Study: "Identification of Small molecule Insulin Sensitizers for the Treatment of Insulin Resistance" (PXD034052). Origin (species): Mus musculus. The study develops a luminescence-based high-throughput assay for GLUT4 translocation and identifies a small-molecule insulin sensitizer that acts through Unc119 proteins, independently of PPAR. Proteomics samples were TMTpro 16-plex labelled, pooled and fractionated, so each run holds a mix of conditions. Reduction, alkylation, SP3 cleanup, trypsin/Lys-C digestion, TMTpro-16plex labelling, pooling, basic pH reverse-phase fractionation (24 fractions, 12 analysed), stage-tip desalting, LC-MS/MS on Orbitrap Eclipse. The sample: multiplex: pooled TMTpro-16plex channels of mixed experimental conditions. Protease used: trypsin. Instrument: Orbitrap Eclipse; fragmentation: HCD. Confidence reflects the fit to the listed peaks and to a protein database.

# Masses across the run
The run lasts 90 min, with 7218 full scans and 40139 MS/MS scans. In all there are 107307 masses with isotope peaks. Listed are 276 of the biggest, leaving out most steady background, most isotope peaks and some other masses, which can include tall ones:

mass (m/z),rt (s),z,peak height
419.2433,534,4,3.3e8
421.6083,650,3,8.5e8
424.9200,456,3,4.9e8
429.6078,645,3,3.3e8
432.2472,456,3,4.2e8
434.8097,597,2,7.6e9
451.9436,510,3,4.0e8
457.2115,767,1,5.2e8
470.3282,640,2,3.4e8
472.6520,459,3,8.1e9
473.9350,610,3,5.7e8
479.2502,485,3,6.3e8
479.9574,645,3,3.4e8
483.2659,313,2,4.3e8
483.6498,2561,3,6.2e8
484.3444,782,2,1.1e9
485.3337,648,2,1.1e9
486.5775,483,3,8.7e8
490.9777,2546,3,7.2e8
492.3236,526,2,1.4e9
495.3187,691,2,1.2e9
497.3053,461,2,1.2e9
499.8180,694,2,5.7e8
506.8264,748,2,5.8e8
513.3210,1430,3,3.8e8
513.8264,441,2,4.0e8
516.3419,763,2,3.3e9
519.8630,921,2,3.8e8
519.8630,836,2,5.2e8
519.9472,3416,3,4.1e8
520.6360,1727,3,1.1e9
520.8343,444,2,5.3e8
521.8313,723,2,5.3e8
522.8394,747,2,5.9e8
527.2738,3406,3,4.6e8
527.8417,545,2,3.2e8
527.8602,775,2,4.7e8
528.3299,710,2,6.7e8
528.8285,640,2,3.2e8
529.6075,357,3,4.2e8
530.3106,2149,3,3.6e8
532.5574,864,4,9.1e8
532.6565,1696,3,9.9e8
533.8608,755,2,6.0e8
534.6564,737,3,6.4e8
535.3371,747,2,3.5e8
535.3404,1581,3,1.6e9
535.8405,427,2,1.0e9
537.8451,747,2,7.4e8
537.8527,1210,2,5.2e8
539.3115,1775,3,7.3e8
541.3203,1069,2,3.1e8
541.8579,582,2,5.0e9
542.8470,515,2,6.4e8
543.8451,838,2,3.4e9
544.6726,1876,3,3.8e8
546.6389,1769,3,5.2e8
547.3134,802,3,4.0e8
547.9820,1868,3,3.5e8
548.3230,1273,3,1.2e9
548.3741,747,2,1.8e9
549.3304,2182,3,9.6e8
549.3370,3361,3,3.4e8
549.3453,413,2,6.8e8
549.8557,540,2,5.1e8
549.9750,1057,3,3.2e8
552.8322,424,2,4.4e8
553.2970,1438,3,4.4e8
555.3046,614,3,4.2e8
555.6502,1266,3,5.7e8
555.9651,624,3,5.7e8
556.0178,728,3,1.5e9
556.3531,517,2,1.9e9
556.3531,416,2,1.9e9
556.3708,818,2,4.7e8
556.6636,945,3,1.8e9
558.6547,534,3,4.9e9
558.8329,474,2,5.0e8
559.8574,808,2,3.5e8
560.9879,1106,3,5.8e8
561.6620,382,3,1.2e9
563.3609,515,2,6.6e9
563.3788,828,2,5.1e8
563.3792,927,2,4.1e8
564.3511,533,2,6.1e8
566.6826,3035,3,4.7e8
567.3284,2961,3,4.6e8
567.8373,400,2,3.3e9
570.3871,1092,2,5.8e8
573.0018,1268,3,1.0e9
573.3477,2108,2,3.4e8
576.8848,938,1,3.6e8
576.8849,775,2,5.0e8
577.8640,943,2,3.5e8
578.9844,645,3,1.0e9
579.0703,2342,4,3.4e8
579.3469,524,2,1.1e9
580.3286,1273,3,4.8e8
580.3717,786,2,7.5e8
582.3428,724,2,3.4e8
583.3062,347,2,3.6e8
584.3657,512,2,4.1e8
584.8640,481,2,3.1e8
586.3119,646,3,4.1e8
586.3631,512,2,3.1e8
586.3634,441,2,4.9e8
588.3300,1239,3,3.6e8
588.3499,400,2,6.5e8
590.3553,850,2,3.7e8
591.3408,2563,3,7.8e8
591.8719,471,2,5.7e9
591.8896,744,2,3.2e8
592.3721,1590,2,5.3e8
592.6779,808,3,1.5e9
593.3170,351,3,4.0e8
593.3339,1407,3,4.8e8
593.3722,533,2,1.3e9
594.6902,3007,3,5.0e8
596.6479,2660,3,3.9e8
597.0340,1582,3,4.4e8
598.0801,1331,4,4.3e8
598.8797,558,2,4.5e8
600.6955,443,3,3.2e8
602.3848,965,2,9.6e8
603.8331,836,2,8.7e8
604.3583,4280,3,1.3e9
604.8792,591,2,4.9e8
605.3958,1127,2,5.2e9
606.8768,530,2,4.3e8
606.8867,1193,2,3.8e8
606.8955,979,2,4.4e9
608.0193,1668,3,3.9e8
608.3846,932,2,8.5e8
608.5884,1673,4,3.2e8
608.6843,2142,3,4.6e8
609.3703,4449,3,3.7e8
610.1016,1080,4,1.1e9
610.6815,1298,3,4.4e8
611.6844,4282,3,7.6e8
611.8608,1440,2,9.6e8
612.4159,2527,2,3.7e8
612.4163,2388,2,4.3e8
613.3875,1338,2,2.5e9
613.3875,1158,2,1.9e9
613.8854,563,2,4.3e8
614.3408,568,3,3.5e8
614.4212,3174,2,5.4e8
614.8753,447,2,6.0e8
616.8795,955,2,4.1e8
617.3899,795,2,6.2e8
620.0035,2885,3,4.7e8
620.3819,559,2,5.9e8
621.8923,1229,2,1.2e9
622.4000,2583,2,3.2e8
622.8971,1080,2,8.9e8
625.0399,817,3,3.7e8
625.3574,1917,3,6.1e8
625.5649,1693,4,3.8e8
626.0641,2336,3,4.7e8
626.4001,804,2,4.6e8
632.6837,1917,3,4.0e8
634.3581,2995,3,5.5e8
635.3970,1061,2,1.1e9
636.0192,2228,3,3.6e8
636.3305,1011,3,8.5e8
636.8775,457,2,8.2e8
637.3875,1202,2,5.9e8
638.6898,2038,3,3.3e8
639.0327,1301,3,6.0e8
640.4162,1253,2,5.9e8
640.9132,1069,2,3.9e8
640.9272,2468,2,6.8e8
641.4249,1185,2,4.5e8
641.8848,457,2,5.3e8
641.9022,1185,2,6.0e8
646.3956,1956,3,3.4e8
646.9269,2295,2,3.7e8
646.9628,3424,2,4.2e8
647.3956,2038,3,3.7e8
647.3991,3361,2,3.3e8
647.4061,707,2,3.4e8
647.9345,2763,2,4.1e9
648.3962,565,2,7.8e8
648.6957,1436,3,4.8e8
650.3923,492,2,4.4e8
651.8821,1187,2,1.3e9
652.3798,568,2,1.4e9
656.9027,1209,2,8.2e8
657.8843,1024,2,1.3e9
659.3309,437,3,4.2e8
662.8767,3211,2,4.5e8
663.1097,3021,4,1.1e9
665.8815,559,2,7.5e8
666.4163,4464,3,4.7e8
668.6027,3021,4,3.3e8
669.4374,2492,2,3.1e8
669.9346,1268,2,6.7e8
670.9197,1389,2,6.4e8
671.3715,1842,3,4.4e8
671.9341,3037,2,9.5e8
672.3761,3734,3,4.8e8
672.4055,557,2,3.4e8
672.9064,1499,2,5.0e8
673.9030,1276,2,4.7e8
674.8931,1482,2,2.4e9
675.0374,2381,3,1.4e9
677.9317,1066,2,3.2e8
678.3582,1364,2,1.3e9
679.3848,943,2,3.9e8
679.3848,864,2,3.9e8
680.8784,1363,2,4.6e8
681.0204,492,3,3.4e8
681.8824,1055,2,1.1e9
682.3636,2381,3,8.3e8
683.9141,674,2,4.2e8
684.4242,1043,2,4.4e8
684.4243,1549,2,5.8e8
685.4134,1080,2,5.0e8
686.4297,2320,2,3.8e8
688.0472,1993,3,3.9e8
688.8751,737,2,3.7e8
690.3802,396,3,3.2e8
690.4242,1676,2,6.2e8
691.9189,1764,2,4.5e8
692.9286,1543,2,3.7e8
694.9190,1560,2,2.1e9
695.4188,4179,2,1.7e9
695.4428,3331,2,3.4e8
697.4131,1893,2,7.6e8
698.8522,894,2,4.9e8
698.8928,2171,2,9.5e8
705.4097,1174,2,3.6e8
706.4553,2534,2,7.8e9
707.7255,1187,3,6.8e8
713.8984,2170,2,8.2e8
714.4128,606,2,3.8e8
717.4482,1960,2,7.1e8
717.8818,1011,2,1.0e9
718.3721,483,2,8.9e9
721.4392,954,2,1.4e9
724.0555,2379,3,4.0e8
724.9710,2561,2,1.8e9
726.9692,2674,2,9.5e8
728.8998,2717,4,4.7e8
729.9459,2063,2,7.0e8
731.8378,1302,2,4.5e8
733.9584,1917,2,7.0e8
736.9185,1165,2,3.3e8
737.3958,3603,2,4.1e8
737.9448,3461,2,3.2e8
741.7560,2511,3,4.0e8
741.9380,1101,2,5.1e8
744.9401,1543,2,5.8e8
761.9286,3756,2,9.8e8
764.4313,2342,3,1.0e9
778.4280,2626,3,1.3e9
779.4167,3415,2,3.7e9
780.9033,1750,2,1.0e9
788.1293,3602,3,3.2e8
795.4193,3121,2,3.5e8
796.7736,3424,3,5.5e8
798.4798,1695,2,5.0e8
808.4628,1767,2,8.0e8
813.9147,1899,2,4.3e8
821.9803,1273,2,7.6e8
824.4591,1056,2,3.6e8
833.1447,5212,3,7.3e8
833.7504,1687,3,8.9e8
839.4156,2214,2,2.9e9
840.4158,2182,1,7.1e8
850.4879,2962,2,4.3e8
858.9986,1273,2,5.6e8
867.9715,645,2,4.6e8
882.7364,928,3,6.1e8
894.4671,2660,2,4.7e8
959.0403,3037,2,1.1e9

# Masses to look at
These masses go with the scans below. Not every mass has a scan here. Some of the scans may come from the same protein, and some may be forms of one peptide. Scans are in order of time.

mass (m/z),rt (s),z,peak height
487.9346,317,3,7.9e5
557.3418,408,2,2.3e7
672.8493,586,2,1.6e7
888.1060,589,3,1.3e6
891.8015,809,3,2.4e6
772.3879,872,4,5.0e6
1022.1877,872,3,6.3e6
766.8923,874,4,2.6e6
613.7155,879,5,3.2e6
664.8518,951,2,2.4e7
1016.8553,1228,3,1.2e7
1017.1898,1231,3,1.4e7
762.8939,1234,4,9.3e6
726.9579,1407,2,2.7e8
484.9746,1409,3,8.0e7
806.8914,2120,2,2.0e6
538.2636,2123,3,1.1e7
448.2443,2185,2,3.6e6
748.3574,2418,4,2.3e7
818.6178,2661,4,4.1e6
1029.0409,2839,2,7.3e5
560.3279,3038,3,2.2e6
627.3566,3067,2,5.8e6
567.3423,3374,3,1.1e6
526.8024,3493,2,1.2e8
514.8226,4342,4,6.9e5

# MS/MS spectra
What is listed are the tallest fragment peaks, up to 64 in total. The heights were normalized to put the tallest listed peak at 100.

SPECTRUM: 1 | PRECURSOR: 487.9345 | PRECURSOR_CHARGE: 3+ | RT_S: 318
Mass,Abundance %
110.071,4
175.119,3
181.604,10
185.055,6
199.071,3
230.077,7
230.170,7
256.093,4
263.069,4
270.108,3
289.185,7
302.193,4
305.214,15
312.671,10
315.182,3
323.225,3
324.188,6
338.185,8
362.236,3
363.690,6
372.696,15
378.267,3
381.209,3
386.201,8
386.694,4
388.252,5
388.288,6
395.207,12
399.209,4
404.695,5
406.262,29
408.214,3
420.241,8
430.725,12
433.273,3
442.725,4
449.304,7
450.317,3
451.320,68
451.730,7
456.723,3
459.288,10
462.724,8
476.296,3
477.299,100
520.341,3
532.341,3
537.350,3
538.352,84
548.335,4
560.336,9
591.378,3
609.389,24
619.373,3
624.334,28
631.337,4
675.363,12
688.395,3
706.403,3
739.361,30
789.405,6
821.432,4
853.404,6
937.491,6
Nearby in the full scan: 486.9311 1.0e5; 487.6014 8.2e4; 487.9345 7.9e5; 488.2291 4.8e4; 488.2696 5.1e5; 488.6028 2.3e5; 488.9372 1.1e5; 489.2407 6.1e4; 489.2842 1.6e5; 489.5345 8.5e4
Sequence: (+304.21)-TAM(+15.99)DNASK(+304.21)
Match probability: 0.99
Labelled peaks: 451.32 y1, 538.35 y2, 609.39 y3, 406.26 b1, 477.30 b2, 624.33 b3, 739.36 b4, 853.40 b5, 520.34 y2-H2O, 591.38 y3-H2O, 706.40 y4-NH3, 821.43 y5-NH3, 459.29 b2-H2O, 560.34 b3-CH4SO, 675.36 b4-CH4SO, 789.41 b5-CH4SO, 378.27 a1, 449.30 a2, 230.08 int(DN), 263.07 int(M(+15.99)D), 305.21 cleaved tag

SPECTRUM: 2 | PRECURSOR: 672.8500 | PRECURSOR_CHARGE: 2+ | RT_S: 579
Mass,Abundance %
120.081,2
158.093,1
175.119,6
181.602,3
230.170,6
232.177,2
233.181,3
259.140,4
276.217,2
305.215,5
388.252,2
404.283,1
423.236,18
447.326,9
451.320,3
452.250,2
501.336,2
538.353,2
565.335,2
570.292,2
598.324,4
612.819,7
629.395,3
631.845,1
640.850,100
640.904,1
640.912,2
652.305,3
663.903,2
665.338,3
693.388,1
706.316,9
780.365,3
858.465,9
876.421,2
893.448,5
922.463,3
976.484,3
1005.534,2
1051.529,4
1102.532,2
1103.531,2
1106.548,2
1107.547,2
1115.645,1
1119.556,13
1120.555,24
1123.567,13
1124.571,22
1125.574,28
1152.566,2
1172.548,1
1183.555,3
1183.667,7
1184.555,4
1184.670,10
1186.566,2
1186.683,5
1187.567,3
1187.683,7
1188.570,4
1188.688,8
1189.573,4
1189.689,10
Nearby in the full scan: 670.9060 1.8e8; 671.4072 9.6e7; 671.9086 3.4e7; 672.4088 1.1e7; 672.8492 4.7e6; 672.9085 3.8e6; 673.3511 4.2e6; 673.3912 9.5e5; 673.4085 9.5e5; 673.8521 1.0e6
Sequence: (+304.21)-M(+15.99)IQGGDFTR
Match probability: 0.75
Competing matches: anything else, probability 0.25
Labelled peaks: 175.12 y1, 423.24 y3, 652.31 y6, 780.37 y7, 893.45 y8, 452.25 b1, 565.34 b2, 693.39 b3, 922.46 b6, 158.09 y1-NH3, 259.14 y2-NH3, 876.42 y8-NH3, 501.34 b2-CH4SO, 629.40 b3-CH4SO, 858.47 b6-CH4SO, 1005.53 b7-CH4SO, 1051.53 b7-H2O, 1152.57 b8-H2O, 640.85 precursor-CH4SO 2+, 120.08 imm. F, 305.22 cleaved tag

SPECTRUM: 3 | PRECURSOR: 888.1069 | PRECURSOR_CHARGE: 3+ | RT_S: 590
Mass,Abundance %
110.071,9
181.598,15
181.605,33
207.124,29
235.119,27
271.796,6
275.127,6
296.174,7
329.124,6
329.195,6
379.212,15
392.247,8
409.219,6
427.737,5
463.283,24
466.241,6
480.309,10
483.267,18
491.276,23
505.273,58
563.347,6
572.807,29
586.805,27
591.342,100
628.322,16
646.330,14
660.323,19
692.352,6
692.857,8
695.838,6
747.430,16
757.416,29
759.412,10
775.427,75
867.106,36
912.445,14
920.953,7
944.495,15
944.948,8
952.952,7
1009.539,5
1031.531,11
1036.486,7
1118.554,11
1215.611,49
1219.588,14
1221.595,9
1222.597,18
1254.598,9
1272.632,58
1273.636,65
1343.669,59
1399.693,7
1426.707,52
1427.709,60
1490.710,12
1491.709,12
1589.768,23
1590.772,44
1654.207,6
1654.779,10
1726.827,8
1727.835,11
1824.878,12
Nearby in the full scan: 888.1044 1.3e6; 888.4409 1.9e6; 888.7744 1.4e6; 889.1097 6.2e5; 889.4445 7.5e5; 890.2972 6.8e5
Sequence: (+304.21)-SAQPSPHYM(+15.99)AGPSSGQIYGPGPR
Match probability: 0.99
Labelled peaks: 329.20 y3, 483.27 y5, 646.33 y6, 759.41 y7, 944.50 y9, 1031.53 y10, 1118.55 y11, 1215.61 y12, 1272.63 y13, 1343.67 y14, 1490.71 y15, 1036.49 y20 2+, 392.25 b1, 463.28 b2, 591.34 b3, 775.43 b5, 1009.54 b7, 505.27 b7 2+, 586.81 b8 2+, 660.32 b9 2+, 695.84 b10 2+, 409.22 y4-NH3, 466.24 y5-NH3, 1426.71 y15-CH4SO, 1589.77 y16-CH4SO, 1726.83 y17-CH4SO, 757.42 b5-H2O, 563.35 a3, 747.43 a5, 207.12 int(PH-CO), 235.12 int(PH), 110.07 imm. H, 1273.64 y13 13C, 1427.71 y15-CH4SO 13C, 1491.71 y15 13C, 1590.77 y16-CH4SO 13C, 1727.84 y17-CH4SO 13C

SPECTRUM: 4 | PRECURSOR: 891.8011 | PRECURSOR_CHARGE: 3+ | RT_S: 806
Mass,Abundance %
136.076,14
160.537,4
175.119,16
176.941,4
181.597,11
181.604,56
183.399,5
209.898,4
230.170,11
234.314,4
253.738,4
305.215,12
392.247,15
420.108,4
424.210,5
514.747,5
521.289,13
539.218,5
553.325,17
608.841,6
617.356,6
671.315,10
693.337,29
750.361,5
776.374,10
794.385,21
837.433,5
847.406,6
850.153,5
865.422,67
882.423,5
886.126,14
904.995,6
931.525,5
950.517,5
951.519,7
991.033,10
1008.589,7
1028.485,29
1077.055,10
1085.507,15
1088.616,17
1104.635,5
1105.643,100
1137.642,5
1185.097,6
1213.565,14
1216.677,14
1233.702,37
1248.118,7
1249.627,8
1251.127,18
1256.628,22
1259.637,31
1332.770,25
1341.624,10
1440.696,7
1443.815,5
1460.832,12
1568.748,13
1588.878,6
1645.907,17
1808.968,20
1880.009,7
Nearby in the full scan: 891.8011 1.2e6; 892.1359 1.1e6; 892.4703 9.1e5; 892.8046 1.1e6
Sequence: (+304.21)-SEGDTAYGQQVQPNTWK(+304.21)R
Match probability: 0.99
Labelled peaks: 175.12 y1, 1008.59 y5, 1105.64 y6, 553.33 y6 2+, 1233.70 y7, 617.36 y7 2+, 1332.77 y8, 1460.83 y9, 1588.88 y10, 1645.91 y11, 1808.97 y12, 905.00 y12 2+, 1880.01 y13, 991.03 y14 2+, 1077.06 y16 2+, 392.25 b1, 521.29 b2, 693.34 b4, 794.39 b5, 865.42 b6, 1028.49 b7, 1085.51 b8, 1213.57 b9, 1341.62 b10, 1440.70 b11, 1568.75 b12, 1088.62 y6-NH3, 1216.68 y7-NH3, 608.84 y7-NH3 2+, 1443.82 y9-NH3, 776.37 b5-H2O, 847.41 b6-H2O, 837.43 a6, 886.13 precursor-NH3 3+, 931.53 int(PNTWK(+304.21)), 136.08 imm. Y, 305.22 cleaved tag

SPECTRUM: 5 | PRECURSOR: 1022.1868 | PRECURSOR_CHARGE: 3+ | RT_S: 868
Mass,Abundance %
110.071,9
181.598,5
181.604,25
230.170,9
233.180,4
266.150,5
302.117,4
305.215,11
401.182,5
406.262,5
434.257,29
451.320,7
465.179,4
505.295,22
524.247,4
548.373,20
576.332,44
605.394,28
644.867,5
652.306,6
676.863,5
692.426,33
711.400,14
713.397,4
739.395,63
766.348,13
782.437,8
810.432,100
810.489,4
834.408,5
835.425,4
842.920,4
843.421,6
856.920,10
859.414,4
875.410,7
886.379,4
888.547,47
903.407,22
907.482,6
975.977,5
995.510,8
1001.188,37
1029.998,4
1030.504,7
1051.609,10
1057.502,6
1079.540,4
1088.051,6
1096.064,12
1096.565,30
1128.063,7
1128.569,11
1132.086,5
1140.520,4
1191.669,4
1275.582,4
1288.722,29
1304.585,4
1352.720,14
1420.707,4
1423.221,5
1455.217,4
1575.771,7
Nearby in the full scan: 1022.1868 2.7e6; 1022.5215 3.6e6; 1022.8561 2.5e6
Sequence: (+304.21)-EAAYAPPASGNQNHPGM(+15.99)YPVSGPK(+304.21)
Match probability: 0.98
Labelled peaks: 451.32 y1, 548.37 y2, 605.39 y3, 692.43 y4, 888.55 y6, 1051.61 y7, 1352.72 y10, 676.86 y10 2+, 1079.54 y18 2+, 1128.06 y19 2+, 434.26 b1, 505.30 b2, 576.33 b3, 739.40 b4, 810.43 b5, 907.48 b6, 1575.77 b13, 856.92 b14 2+, 1191.67 y9-CH4SO, 1288.72 y10-CH4SO, 644.87 y10-CH4SO 2+, 1096.06 y19-CH4SO 2+, 406.26 a1, 711.40 a4, 782.44 a5, 266.15 int(APP), 302.12 int(PGM(+15.99)), 465.18 int(PGM(+15.99)Y), 524.25 int(PPASGN), 110.07 imm. H, 305.22 cleaved tag, 1096.57 y19-CH4SO 2+ 13C, 1128.57 y19 2+ 13C

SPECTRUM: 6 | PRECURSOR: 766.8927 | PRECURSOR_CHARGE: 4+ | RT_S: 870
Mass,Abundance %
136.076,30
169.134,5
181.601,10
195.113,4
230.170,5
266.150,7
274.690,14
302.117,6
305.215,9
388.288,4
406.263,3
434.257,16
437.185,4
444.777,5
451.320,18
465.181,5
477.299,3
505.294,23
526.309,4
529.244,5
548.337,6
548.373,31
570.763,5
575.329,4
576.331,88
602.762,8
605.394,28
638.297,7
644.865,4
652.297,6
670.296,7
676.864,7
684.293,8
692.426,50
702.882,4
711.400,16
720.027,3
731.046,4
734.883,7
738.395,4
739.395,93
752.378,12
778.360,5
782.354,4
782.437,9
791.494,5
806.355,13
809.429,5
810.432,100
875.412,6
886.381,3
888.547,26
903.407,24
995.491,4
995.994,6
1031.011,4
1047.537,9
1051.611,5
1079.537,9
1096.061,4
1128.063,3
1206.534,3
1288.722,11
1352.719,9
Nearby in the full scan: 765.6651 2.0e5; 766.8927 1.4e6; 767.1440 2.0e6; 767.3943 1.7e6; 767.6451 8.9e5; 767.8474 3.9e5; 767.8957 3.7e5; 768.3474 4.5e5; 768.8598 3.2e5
Same neutral mass as scan 5, at another charge and at about the same time. Recurring here: scan 5's y3, y4, y6, y7, y10, y10 2+, y18 2+ and y19 2+.
Sequence: (+304.21)-EAAYAPPASGNQNHPGM(+15.99)YPVSGPK(+304.21)
Match probability: 0.98
Labelled peaks: 451.32 y1, 548.37 y2, 274.69 y2 2+, 605.39 y3, 692.43 y4, 791.49 y5, 888.55 y6, 444.78 y6 2+, 1051.61 y7, 526.31 y7 2+, 1352.72 y10, 676.86 y10 2+, 995.49 y16 2+, 1031.01 y17 2+, 1079.54 y18 2+, 720.03 y18 3+, 1128.06 y19 2+, 752.38 y19 3+, 434.26 b1, 505.29 b2, 576.33 b3, 739.40 b4, 810.43 b5, 1288.72 y10-CH4SO, 644.87 y10-CH4SO 2+, 1047.54 y18-CH4SO 2+, 1096.06 y19-CH4SO 2+, 406.26 a1, 477.30 a2, 548.34 a3, 711.40 a4, 782.44 a5, 195.11 int(PP), 266.15 int(APP), 302.12 int(PGM(+15.99)), 465.18 int(PGM(+15.99)Y), 136.08 imm. Y, 305.22 cleaved tag, 995.99 y16 2+ 13C

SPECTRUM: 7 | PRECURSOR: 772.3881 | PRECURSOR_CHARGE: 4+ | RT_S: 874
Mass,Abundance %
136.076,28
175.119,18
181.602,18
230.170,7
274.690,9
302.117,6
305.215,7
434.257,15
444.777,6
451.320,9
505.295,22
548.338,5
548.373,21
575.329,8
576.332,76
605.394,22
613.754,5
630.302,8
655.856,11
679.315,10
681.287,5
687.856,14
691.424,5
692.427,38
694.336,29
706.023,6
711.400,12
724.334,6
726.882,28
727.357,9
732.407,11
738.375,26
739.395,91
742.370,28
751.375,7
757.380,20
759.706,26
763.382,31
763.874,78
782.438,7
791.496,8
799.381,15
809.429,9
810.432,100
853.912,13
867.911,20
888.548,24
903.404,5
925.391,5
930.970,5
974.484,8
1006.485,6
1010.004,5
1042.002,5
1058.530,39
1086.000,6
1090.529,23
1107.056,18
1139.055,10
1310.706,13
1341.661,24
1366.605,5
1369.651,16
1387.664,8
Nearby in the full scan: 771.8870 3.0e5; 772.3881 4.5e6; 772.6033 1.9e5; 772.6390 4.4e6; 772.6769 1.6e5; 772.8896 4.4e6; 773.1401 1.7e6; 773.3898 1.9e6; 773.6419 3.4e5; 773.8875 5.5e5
Sequence: no reliable match

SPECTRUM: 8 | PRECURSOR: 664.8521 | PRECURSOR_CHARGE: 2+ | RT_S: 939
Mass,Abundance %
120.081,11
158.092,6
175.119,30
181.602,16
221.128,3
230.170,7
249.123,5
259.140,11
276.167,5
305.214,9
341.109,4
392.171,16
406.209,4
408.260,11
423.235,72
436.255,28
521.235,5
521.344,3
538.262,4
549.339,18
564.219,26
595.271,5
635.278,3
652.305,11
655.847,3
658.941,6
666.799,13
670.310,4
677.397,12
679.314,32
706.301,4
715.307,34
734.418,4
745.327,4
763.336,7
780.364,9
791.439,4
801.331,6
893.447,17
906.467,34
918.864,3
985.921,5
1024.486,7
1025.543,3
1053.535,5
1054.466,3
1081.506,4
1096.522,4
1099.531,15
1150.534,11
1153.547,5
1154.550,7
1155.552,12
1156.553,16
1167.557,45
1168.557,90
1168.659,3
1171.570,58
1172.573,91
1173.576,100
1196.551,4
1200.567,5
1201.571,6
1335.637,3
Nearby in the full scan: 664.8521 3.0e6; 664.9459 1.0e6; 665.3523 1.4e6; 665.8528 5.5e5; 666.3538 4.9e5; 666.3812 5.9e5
Sequence: (+304.21)-MIQGGDFTR
Match probability: 0.99
Labelled peaks: 175.12 y1, 276.17 y2, 423.24 y3, 538.26 y4, 652.31 y6, 780.36 y7, 893.45 y8, 436.26 b1, 549.34 b2, 677.40 b3, 734.42 b4, 791.44 b5, 906.47 b6, 1053.54 b7, 158.09 y1-NH3, 259.14 y2-NH3, 406.21 y3-NH3, 521.24 y4-NH3, 635.28 y6-NH3, 763.34 y7-NH3, 408.26 a1, 521.34 a2, 1025.54 a7, 655.85 precursor-H2O 2+, 120.08 imm. F, 305.21 cleaved tag

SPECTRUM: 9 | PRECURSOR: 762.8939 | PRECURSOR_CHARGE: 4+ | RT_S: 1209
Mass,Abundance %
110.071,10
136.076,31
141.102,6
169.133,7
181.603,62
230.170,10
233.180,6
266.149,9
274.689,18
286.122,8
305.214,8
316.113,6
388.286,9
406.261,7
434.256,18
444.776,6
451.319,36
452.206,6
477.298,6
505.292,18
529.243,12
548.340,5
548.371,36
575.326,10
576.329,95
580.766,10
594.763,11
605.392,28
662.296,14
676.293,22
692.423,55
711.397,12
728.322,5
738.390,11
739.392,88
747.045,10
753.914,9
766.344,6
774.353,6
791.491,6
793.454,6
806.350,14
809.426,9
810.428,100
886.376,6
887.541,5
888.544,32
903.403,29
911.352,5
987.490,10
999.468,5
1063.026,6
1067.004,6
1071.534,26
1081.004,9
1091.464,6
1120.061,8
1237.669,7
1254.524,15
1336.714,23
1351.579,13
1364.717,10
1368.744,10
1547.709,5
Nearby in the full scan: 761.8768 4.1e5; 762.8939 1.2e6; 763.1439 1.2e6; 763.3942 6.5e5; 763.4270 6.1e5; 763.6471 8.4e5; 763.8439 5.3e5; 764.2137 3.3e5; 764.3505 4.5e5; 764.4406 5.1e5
Compared with scan 5, this peptide measures about 15.99 Da lighter. The peaks in common include that scan's b3, b4, b5, y1, y2, y3, y4 and y6. Shifted by that mass, divided by the ion's charge: scan 5's y10 to 1336.71, y18 2+ to 1071.53, y19 2+ to 1120.06.
Sequence: (+304.21)-EAAYAPPASGNQNHPGMYPVSGPK(+304.21)
Match probability: 0.99
Labelled peaks: 451.32 y1, 548.37 y2, 274.69 y2 2+, 605.39 y3, 692.42 y4, 791.49 y5, 888.54 y6, 444.78 y6 2+, 1336.71 y10, 987.49 y16 2+, 1071.53 y18 2+, 1120.06 y19 2+, 747.05 y19 3+, 434.26 b1, 505.29 b2, 576.33 b3, 739.39 b4, 810.43 b5, 999.47 b17 2+, 1081.00 b18 2+, 1063.03 y18-NH3 2+, 406.26 a1, 477.30 a2, 548.34 a3, 711.40 a4, 266.15 int(APP), 286.12 int(PGM), 110.07 imm. H, 136.08 imm. Y, 305.21 cleaved tag

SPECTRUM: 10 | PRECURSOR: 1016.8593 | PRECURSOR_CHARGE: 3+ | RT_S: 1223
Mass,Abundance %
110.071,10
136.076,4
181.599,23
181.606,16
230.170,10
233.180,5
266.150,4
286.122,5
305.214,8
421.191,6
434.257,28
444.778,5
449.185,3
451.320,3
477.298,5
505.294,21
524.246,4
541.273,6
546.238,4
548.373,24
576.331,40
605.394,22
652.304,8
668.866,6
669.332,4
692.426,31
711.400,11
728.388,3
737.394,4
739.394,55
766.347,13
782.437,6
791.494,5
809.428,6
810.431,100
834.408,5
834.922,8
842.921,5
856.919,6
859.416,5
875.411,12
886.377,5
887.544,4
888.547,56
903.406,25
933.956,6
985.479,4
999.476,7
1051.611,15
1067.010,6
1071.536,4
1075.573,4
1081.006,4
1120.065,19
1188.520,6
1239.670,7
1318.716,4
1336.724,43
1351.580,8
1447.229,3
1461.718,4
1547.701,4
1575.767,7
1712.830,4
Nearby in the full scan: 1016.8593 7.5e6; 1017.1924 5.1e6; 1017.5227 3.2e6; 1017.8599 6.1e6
The same neutral mass as scan 9, in a different charge state and at about the same time. Recurring here: that scan's y3, y4, y5, y6, y6 2+, y10, y18 2+ and y19 2+.
Sequence: (+304.21)-EAAYAPPASGNQNHPGMYPVSGPK(+304.21)
Match probability: 0.99
Labelled peaks: 451.32 y1, 548.37 y2, 605.39 y3, 692.43 y4, 791.49 y5, 888.55 y6, 444.78 y6 2+, 1051.61 y7, 1239.67 y9, 1336.72 y10, 668.87 y10 2+, 737.39 y11 2+, 1071.54 y18 2+, 1120.07 y19 2+, 434.26 b1, 505.29 b2, 576.33 b3, 739.39 b4, 810.43 b5, 1075.57 b8, 1461.72 b12, 1575.77 b13, 1712.83 b14, 856.92 b14 2+, 933.96 b16 2+, 999.48 b17 2+, 1081.01 b18 2+, 1318.72 y10-H2O, 728.39 y11-H2O 2+, 477.30 a2, 711.40 a4, 782.44 a5, 266.15 int(APP), 286.12 int(PGM), 449.19 int(PGMY), 524.25 int(PPASGN), 546.24 int(PGMYP), 110.07 imm. H, 136.08 imm. Y, 305.21 cleaved tag

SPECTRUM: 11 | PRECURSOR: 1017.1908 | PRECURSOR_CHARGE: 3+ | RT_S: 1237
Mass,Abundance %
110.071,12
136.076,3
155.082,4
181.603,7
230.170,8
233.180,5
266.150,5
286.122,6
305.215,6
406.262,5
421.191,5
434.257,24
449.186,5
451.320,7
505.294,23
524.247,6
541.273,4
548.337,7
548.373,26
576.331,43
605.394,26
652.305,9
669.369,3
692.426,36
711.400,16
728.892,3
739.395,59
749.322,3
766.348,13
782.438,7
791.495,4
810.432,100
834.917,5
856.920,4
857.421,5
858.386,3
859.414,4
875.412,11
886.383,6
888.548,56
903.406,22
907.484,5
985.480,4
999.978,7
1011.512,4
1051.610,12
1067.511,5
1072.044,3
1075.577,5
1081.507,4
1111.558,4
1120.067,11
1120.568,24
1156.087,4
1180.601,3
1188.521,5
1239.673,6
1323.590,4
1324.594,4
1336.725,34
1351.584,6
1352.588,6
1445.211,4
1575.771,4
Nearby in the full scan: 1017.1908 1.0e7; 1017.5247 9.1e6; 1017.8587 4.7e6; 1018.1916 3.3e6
Sequence: (+304.21)-EAAYAPPASGNQNHPGMYPVSGPK(+304.21) as its M+1 isotope
Match probability: 0.98
Labelled peaks: 451.32 y1, 548.37 y2, 605.39 y3, 692.43 y4, 791.50 y5, 888.55 y6, 1051.61 y7, 1239.67 y9, 1336.73 y10, 1120.07 y19 2+, 434.26 b1, 505.29 b2, 576.33 b3, 739.40 b4, 810.43 b5, 907.48 b6, 1075.58 b8, 1575.77 b13, 856.92 b14 2+, 1111.56 y19-NH3 2+, 406.26 a1, 548.34 a3, 711.40 a4, 782.44 a5, 155.08 int(PG), 266.15 int(APP), 286.12 int(PGM), 449.19 int(PGMY), 524.25 int(PPASGN), 110.07 imm. H, 136.08 imm. Y, 305.22 cleaved tag, 857.42 b14 2+ 13C, 1120.57 y19 2+ 13C

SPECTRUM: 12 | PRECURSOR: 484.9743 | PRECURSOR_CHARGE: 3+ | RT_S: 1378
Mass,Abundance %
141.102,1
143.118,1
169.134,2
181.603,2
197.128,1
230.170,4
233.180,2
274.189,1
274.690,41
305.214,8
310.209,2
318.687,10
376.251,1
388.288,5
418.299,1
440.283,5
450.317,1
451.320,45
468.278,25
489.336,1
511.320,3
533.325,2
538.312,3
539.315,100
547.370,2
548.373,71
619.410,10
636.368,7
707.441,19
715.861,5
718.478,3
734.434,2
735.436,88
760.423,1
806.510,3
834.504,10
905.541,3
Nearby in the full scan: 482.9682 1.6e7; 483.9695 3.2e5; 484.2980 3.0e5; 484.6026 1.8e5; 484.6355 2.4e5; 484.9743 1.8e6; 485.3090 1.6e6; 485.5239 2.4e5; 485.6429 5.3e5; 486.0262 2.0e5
Sequence: (+304.21)-YAPVVAPK(+304.21)
Match probability: 0.99
Labelled peaks: 451.32 y1, 548.37 y2, 274.69 y2 2+, 619.41 y3, 310.21 y3 2+, 718.48 y4, 468.28 b1, 539.32 b2, 636.37 b3, 735.44 b4, 834.50 b5, 905.54 b6, 440.28 a1, 511.32 a2, 707.44 a4, 806.51 a5, 169.13 int(PV-CO), 197.13 int(PV), 305.21 cleaved tag

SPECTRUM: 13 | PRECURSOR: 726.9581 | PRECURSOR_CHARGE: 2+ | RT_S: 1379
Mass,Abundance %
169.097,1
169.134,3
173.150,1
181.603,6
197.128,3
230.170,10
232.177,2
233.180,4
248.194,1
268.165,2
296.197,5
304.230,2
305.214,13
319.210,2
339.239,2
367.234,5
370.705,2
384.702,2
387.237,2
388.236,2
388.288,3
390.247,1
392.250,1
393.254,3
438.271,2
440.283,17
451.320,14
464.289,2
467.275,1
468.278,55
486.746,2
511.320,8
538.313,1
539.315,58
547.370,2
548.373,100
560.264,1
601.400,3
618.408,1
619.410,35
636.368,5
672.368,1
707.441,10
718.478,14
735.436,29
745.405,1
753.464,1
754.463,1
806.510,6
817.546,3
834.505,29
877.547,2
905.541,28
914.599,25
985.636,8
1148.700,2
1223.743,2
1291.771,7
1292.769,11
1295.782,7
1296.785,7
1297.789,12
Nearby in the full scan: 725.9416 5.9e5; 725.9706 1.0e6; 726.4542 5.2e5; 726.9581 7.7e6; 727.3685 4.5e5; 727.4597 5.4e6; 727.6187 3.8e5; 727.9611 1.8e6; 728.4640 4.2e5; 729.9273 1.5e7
The same neutral mass as scan 12, in a different charge state and at about the same time. Recurring here: that scan's b3, b4, b5, b6, y1, y2, y3 and y4.
Sequence: (+304.21)-YAPVVAPK(+304.21)
Match probability: 0.99
Labelled peaks: 451.32 y1, 548.37 y2, 619.41 y3, 718.48 y4, 817.55 y5, 914.60 y6, 985.64 y7, 468.28 b1, 539.32 b2, 636.37 b3, 735.44 b4, 834.51 b5, 905.54 b6, 601.40 y3-H2O, 440.28 a1, 511.32 a2, 707.44 a4, 806.51 a5, 877.55 a6, 169.10 int(AP), 169.13 int(PV-CO), 197.13 int(PV), 268.17 int(APV), 296.20 int(PVV), 367.23 int(APVV), 464.29 int(PVVAP), 305.21 cleaved tag

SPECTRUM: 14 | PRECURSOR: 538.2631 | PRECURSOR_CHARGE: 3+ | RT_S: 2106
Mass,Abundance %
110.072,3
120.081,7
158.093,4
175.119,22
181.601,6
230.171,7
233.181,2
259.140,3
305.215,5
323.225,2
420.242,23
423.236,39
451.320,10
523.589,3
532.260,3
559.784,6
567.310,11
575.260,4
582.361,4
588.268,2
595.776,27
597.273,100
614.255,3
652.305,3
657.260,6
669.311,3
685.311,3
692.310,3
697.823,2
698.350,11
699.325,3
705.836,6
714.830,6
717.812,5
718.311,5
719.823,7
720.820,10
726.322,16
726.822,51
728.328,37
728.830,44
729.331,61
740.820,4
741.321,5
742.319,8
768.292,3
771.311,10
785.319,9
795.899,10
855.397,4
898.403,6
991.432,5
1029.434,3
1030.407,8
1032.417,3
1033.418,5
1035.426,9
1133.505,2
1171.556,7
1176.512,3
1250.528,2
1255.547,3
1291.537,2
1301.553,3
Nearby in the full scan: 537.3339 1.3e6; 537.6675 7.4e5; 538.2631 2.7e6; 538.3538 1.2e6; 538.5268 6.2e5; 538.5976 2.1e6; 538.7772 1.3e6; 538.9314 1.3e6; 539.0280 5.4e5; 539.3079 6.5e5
Sequence: (+304.21)-DFMIQGGDFTR and a sodium ion in place of a proton (+21.982 Da), position not fixed by the fragments
Match probability: 0.90
Labelled peaks: 175.12 y1, 423.24 y3, 597.27 y10 2+, 420.24 b1, 567.31 b2, 698.35 b3, 158.09 y1-NH3, 259.14 y2-NH3, 657.26 y6-NH3, 785.32 y7-NH3, 898.40 y8-NH3, 1176.51 y10-NH3, 588.27 y10-H2O 2+, 532.26 precursor-H2O 3+, 120.08 imm. F, 305.22 cleaved tag

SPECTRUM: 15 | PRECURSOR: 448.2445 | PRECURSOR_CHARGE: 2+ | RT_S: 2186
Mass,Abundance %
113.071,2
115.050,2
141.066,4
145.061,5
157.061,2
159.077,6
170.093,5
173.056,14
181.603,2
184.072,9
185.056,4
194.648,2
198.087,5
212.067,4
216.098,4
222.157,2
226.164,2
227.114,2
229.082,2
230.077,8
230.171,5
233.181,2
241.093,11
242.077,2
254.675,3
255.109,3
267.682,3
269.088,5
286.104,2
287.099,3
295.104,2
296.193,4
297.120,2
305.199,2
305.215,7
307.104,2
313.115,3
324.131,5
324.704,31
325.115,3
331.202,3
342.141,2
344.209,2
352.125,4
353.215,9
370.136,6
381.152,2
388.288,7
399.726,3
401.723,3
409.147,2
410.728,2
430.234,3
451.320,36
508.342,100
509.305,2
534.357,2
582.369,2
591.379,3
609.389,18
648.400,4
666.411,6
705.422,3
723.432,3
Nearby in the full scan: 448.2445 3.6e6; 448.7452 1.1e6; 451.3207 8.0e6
Sequence: GDGGTGK(+304.21)
Match probability: 0.60
Competing matches: GDGTGGK(+304.21), probability 0.15; anything else, probability 0.25
Labelled peaks (top candidate): 451.32 y1, 508.34 y2, 609.39 y3, 666.41 y4, 723.43 y5, 173.06 b2, 230.08 b3, 287.10 b4, 591.38 y3-H2O, 648.40 y4-H2O, 324.70 y4-H2O 2+, 705.42 y5-H2O, 353.22 y5-H2O 2+, 410.73 y6-H2O 2+, 212.07 b3-H2O, 269.09 b4-H2O, 370.14 b5-H2O, 145.06 a2, 115.05 int(GG), 141.07 int(GT-H2O), 159.08 int(GT), 198.09 int(GGT-H2O), 216.10 int(GGT), 305.22 cleaved tag

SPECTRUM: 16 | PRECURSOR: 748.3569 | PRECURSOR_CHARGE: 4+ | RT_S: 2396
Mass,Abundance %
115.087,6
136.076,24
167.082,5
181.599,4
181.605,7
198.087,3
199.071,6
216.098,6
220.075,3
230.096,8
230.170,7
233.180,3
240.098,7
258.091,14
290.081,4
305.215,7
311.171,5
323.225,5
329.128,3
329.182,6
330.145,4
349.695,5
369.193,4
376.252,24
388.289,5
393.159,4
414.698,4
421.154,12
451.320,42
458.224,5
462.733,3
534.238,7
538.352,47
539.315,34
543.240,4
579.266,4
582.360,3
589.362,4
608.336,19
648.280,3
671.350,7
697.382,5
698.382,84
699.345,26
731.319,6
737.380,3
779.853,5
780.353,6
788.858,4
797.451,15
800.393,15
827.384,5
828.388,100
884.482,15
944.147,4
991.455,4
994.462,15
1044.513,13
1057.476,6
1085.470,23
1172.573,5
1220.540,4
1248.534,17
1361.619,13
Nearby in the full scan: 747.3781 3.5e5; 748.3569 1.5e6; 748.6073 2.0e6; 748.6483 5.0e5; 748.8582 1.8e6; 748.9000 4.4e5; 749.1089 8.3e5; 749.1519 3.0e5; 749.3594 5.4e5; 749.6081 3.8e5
Sequence: (+304.21)-AYC(+57.02)EPC(+57.02)YINTLEQC(+57.02)SVC(+57.02)SK(+304.21)
Match probability: 0.99
Labelled peaks: 451.32 y1, 538.35 y2, 698.38 y3, 349.70 y3 2+, 797.45 y4, 884.48 y5, 1044.51 y6, 1172.57 y7, 376.25 b1, 539.32 b2, 699.35 b3, 828.39 b4, 1085.47 b6, 1248.53 b7, 1361.62 b8, 671.35 a3, 800.39 a4, 1057.48 a6, 1220.54 a7, 198.09 int(NT-H2O), 216.10 int(NT), 230.10 int(PC(+57.02)-CO), 258.09 int(PC(+57.02)), 290.08 int(C(+57.02)E), 311.17 int(INT-H2O), 329.18 int(INT), 421.15 int(PC(+57.02)Y), 458.22 int(NTLE), 534.24 int(PC(+57.02)YI), 648.28 int(PC(+57.02)YIN), 136.08 imm. Y, 305.22 cleaved tag

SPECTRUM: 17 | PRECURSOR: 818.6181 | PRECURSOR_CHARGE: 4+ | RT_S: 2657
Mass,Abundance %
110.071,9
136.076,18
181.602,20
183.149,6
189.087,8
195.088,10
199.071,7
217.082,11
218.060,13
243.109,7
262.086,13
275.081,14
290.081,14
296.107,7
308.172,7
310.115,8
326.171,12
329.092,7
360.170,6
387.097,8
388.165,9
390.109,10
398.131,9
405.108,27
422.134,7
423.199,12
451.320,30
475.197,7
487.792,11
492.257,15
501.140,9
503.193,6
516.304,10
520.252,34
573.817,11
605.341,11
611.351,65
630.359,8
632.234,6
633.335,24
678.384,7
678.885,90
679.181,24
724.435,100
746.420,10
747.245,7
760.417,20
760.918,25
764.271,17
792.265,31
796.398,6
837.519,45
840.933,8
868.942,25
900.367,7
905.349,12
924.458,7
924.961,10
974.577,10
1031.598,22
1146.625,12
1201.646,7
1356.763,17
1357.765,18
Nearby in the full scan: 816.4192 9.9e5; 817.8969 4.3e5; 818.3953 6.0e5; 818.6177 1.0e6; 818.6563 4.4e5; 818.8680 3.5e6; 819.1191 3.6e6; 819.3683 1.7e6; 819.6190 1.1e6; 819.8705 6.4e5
Sequence: C(+57.02)EDC(+57.02)GGLLSEGDNQGC(+57.02)YPLDGHILC(+57.02)K(+304.21)
Match probability: 0.99
Labelled peaks: 451.32 y1, 611.35 y2, 724.44 y3, 837.52 y4, 974.58 y5, 487.79 y5 2+, 1031.60 y6, 516.30 y6 2+, 1146.63 y7, 573.82 y7 2+, 630.36 y8 2+, 1356.76 y9, 678.89 y9 2+, 760.42 y10 2+, 868.94 y12 2+, 290.08 b2, 405.11 b3, 679.18 b6, 792.27 b7, 905.35 b8, 924.46 y13-NH3 2+, 387.10 b3-H2O, 262.09 a2, 764.27 a7, 189.09 int(SE-CO), 195.09 int(GH), 199.07 int(SE-H2O), 217.08 int(SE), 218.06 int(C(+57.02)G), 243.11 int(NQ), 275.08 int(C(+57.02)GG), 308.17 int(GHI), 310.12 int(DGH), 326.17 int(PLD), 388.17 int(C(+57.02)GGL), 390.11 int(DC(+57.02)GG), 423.20 int(LDGH), 520.25 int(PLDGH), 633.34 int(PLDGHI), 110.07 imm. H, 136.08 imm. Y, 760.92 y10 2+ 13C, 924.96 y13-NH3 2+ 13C, 1357.77 y9 13C

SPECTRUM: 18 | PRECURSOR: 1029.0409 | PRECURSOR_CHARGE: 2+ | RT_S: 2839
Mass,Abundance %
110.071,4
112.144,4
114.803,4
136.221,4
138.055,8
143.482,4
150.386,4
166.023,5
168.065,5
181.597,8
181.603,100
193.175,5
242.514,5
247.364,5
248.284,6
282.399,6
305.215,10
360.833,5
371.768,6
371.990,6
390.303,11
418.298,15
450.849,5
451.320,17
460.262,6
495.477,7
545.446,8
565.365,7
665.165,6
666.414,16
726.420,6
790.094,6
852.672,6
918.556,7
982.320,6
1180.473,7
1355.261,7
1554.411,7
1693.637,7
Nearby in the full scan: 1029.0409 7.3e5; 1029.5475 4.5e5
Sequence: unidentified

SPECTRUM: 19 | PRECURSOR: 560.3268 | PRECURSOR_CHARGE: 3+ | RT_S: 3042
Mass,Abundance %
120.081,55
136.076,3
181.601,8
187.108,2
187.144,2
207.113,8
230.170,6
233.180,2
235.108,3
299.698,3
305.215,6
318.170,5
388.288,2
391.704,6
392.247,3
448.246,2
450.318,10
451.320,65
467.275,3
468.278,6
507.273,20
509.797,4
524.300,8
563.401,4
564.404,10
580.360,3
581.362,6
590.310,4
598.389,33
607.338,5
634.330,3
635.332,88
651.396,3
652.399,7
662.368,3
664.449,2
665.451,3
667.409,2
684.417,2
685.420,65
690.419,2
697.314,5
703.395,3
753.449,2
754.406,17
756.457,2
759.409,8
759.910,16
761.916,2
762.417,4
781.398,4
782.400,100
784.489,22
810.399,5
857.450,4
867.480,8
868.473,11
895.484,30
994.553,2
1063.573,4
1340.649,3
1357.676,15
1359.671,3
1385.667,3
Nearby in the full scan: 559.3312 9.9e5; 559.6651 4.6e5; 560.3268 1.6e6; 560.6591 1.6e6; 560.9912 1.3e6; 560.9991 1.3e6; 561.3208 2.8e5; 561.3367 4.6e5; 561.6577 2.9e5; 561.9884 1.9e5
Sequence: (+304.21)-SDQFLVSFK(+304.21)
Match probability: 0.99
Labelled peaks: 451.32 y1, 598.39 y2, 299.70 y2 2+, 685.42 y3, 784.49 y4, 392.25 b1, 507.27 b2, 635.33 b3, 782.40 b4, 895.48 b5, 994.55 b6, 581.36 y2-NH3, 667.41 y3-H2O, 1063.57 b7-H2O, 607.34 a3, 754.41 a4, 187.11 int(VS), 207.11 int(SF-CO), 235.11 int(SF), 120.08 imm. F, 305.22 cleaved tag

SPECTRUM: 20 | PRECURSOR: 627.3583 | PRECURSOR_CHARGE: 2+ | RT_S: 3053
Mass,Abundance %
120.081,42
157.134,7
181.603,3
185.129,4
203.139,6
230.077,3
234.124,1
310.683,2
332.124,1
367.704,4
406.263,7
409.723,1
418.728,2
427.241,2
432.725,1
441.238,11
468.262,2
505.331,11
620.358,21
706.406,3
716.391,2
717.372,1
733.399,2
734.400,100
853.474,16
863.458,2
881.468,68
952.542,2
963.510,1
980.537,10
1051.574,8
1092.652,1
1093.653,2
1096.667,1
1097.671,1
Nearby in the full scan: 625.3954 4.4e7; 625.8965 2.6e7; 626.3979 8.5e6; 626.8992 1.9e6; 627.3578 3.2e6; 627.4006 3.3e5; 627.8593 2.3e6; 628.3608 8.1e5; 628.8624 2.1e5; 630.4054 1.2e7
Sequence: (+304.21)-TVDNFVALA
Match probability: 0.99
Labelled peaks: 203.14 y2, 406.26 b1, 505.33 b2, 620.36 b3, 734.40 b4, 881.47 b5, 980.54 b6, 1051.57 b7, 185.13 y2-H2O, 716.39 b4-H2O, 717.37 b4-NH3, 863.46 b5-H2O, 963.51 b6-NH3, 706.41 a4, 853.47 a5, 952.54 a6, 230.08 int(DN), 120.08 imm. F

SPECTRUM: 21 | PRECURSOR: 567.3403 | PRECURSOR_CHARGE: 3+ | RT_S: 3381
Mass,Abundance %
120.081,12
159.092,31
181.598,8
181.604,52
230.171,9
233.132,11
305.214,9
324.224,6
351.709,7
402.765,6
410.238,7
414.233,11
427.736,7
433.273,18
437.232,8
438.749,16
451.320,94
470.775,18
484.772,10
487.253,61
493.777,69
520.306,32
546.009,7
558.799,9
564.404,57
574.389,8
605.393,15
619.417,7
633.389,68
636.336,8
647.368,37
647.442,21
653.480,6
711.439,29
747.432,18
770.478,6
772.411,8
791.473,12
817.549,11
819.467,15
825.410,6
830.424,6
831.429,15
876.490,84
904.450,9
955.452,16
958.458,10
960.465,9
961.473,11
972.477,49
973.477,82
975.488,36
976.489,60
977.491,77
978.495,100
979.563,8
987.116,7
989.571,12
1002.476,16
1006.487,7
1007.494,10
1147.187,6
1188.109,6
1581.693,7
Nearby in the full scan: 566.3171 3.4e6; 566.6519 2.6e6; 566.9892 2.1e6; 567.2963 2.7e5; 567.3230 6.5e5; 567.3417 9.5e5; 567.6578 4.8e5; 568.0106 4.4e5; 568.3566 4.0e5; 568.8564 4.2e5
Sequence: (+304.21)-QSLWGLM(+15.99)IK(+304.21)
Match probability: 0.99
Labelled peaks: 451.32 y1, 564.40 y2, 711.44 y3, 433.27 b1, 520.31 b2, 633.39 b3, 819.47 b4, 876.49 b5, 989.57 b6, 647.44 y3-CH4SO, 817.55 y5-CH4SO, 605.39 a3, 791.47 a4, 546.01 precursor-CH4SO 3+, 159.09 imm. W, 305.21 cleaved tag

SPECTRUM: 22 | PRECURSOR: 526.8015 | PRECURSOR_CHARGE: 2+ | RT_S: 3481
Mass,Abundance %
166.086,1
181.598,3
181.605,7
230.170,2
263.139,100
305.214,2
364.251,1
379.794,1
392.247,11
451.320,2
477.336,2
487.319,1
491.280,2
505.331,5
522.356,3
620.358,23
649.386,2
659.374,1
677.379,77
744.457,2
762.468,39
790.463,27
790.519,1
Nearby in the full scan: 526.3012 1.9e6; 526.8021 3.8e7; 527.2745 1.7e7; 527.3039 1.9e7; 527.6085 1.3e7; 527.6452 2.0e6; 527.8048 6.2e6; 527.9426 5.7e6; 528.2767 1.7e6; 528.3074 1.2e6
Sequence: (+304.21)-SLDGIPF
Match probability: 0.99
Labelled peaks: 166.09 y1, 263.14 y2, 392.25 b1, 505.33 b2, 620.36 b3, 677.38 b4, 790.46 b5, 487.32 b2-H2O, 659.37 b4-H2O, 364.25 a1, 477.34 a2, 649.39 a4, 762.47 a5, 305.21 cleaved tag

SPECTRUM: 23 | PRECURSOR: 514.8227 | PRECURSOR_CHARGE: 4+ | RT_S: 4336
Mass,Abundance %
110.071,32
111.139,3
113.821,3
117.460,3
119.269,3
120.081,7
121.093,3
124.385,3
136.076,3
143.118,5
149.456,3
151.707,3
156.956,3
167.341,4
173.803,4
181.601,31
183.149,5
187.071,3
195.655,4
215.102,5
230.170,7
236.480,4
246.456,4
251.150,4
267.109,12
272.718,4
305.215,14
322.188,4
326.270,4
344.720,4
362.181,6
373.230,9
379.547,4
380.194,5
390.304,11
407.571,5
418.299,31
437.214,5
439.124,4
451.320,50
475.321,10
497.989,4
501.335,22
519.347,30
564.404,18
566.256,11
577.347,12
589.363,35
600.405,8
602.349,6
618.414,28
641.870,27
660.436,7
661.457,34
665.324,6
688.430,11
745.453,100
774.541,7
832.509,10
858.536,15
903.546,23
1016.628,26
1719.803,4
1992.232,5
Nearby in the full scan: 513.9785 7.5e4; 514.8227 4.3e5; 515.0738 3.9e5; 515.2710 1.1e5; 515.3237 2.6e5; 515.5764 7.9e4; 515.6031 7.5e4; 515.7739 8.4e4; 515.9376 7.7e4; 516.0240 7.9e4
Sequence: (+304.21)-ITVVDALHEIPLK(+304.21)
Match probability: 0.99
Labelled peaks: 451.32 y1, 564.40 y2, 661.46 y3, 774.54 y4, 418.30 b1, 519.35 b2, 618.41 b3, 832.51 b5, 903.55 b6, 1016.63 b7, 577.35 b8 2+, 641.87 b9 2+, 501.34 b2-H2O, 600.41 b3-H2O, 390.30 a1, 187.07 int(DA), 215.10 int(VD), 251.15 int(LH), 267.11 int(HE), 322.19 int(ALH), 362.18 int(LHE-H2O), 380.19 int(LHE), 437.21 int(DALH), 110.07 imm. H, 305.22 cleaved tag

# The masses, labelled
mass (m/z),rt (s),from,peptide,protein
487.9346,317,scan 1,(+304.21)-TAM(+15.99)DNASK(+304.21),Atp5f1c
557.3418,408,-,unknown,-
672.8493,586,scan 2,(+304.21)-M(+15.99)IQGGDFTR (uncertain),"Ppib, if the peptide is right"
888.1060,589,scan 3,(+304.21)-SAQPSPHYM(+15.99)AGPSSGQIYGPGPR,Lpp
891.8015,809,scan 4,(+304.21)-SEGDTAYGQQVQPNTWK(+304.21)R,Lpp
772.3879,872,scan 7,unknown,-
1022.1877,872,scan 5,(+304.21)-EAAYAPPASGNQNHPGM(+15.99)YPVSGPK(+304.21),Lpp
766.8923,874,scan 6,(+304.21)-EAAYAPPASGNQNHPGM(+15.99)YPVSGPK(+304.21),Lpp
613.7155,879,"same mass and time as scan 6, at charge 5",(+304.21)-EAAYAPPASGNQNHPGM(+15.99)YPVSGPK(+304.21),Lpp
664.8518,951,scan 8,(+304.21)-MIQGGDFTR,Ppib
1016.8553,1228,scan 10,(+304.21)-EAAYAPPASGNQNHPGMYPVSGPK(+304.21),Lpp
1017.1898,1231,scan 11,(+304.21)-EAAYAPPASGNQNHPGMYPVSGPK(+304.21) as its M+1 isotope,Lpp
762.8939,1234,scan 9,(+304.21)-EAAYAPPASGNQNHPGMYPVSGPK(+304.21),Lpp
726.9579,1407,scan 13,(+304.21)-YAPVVAPK(+304.21),Lpp
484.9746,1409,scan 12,(+304.21)-YAPVVAPK(+304.21),Lpp
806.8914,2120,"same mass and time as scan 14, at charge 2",(+304.21)-DFMIQGGDFTR with a sodium ion in place of a proton (+21.982 Da) (unlocalised),Ppib
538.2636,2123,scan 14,(+304.21)-DFMIQGGDFTR with a sodium ion in place of a proton (+21.982 Da); the site is not settled,Ppib
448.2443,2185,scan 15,GDGGTGK(+304.21) (uncertain),-
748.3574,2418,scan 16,(+304.21)-AYC(+57.02)EPC(+57.02)YINTLEQC(+57.02)SVC(+57.02)SK(+304.21),Lpp
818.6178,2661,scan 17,C(+57.02)EDC(+57.02)GGLLSEGDNQGC(+57.02)YPLDGHILC(+57.02)K(+304.21),Lpp
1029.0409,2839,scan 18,unknown,-
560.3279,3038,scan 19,(+304.21)-SDQFLVSFK(+304.21),Atp5f1c
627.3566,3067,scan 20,(+304.21)-TVDNFVALA,Ppib
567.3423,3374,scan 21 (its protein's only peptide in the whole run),(+304.21)-QSLWGLM(+15.99)IK(+304.21),Eif2b5 (rests on one peptide)
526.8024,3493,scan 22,(+304.21)-SLDGIPF,Lpp
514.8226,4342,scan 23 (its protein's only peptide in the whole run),(+304.21)-ITVVDALHEIPLK(+304.21),Igfbp7 (rests on one peptide)

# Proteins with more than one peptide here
- Scans 1 and 19: 2 peptides of ATP synthase F(1) complex subunit gamma, mitochondrial (Atp5f1c, Q91VR2). These scans cover residues 146-154 and 255-262 of its 298 residues.
- Scans 3, 4, 5, 6, 9, 10, 11, 12, 13, 16, 17 and 22: 7 peptides of Lipoma-preferred partner homolog (Lpp, Q8BFW7). These scans cover residues 45-52, 228-250, 312-353, 464-482, 509-515 and 570-595 of its 613 residues.
- Scans 8, 14 and 20: 3 peptides of Peptidyl-prolyl cis-trans isomerase B (Ppib, P24369). These scans cover residues 72-80 and 99-109 of its 216 residues. Scan 2 may belong here too.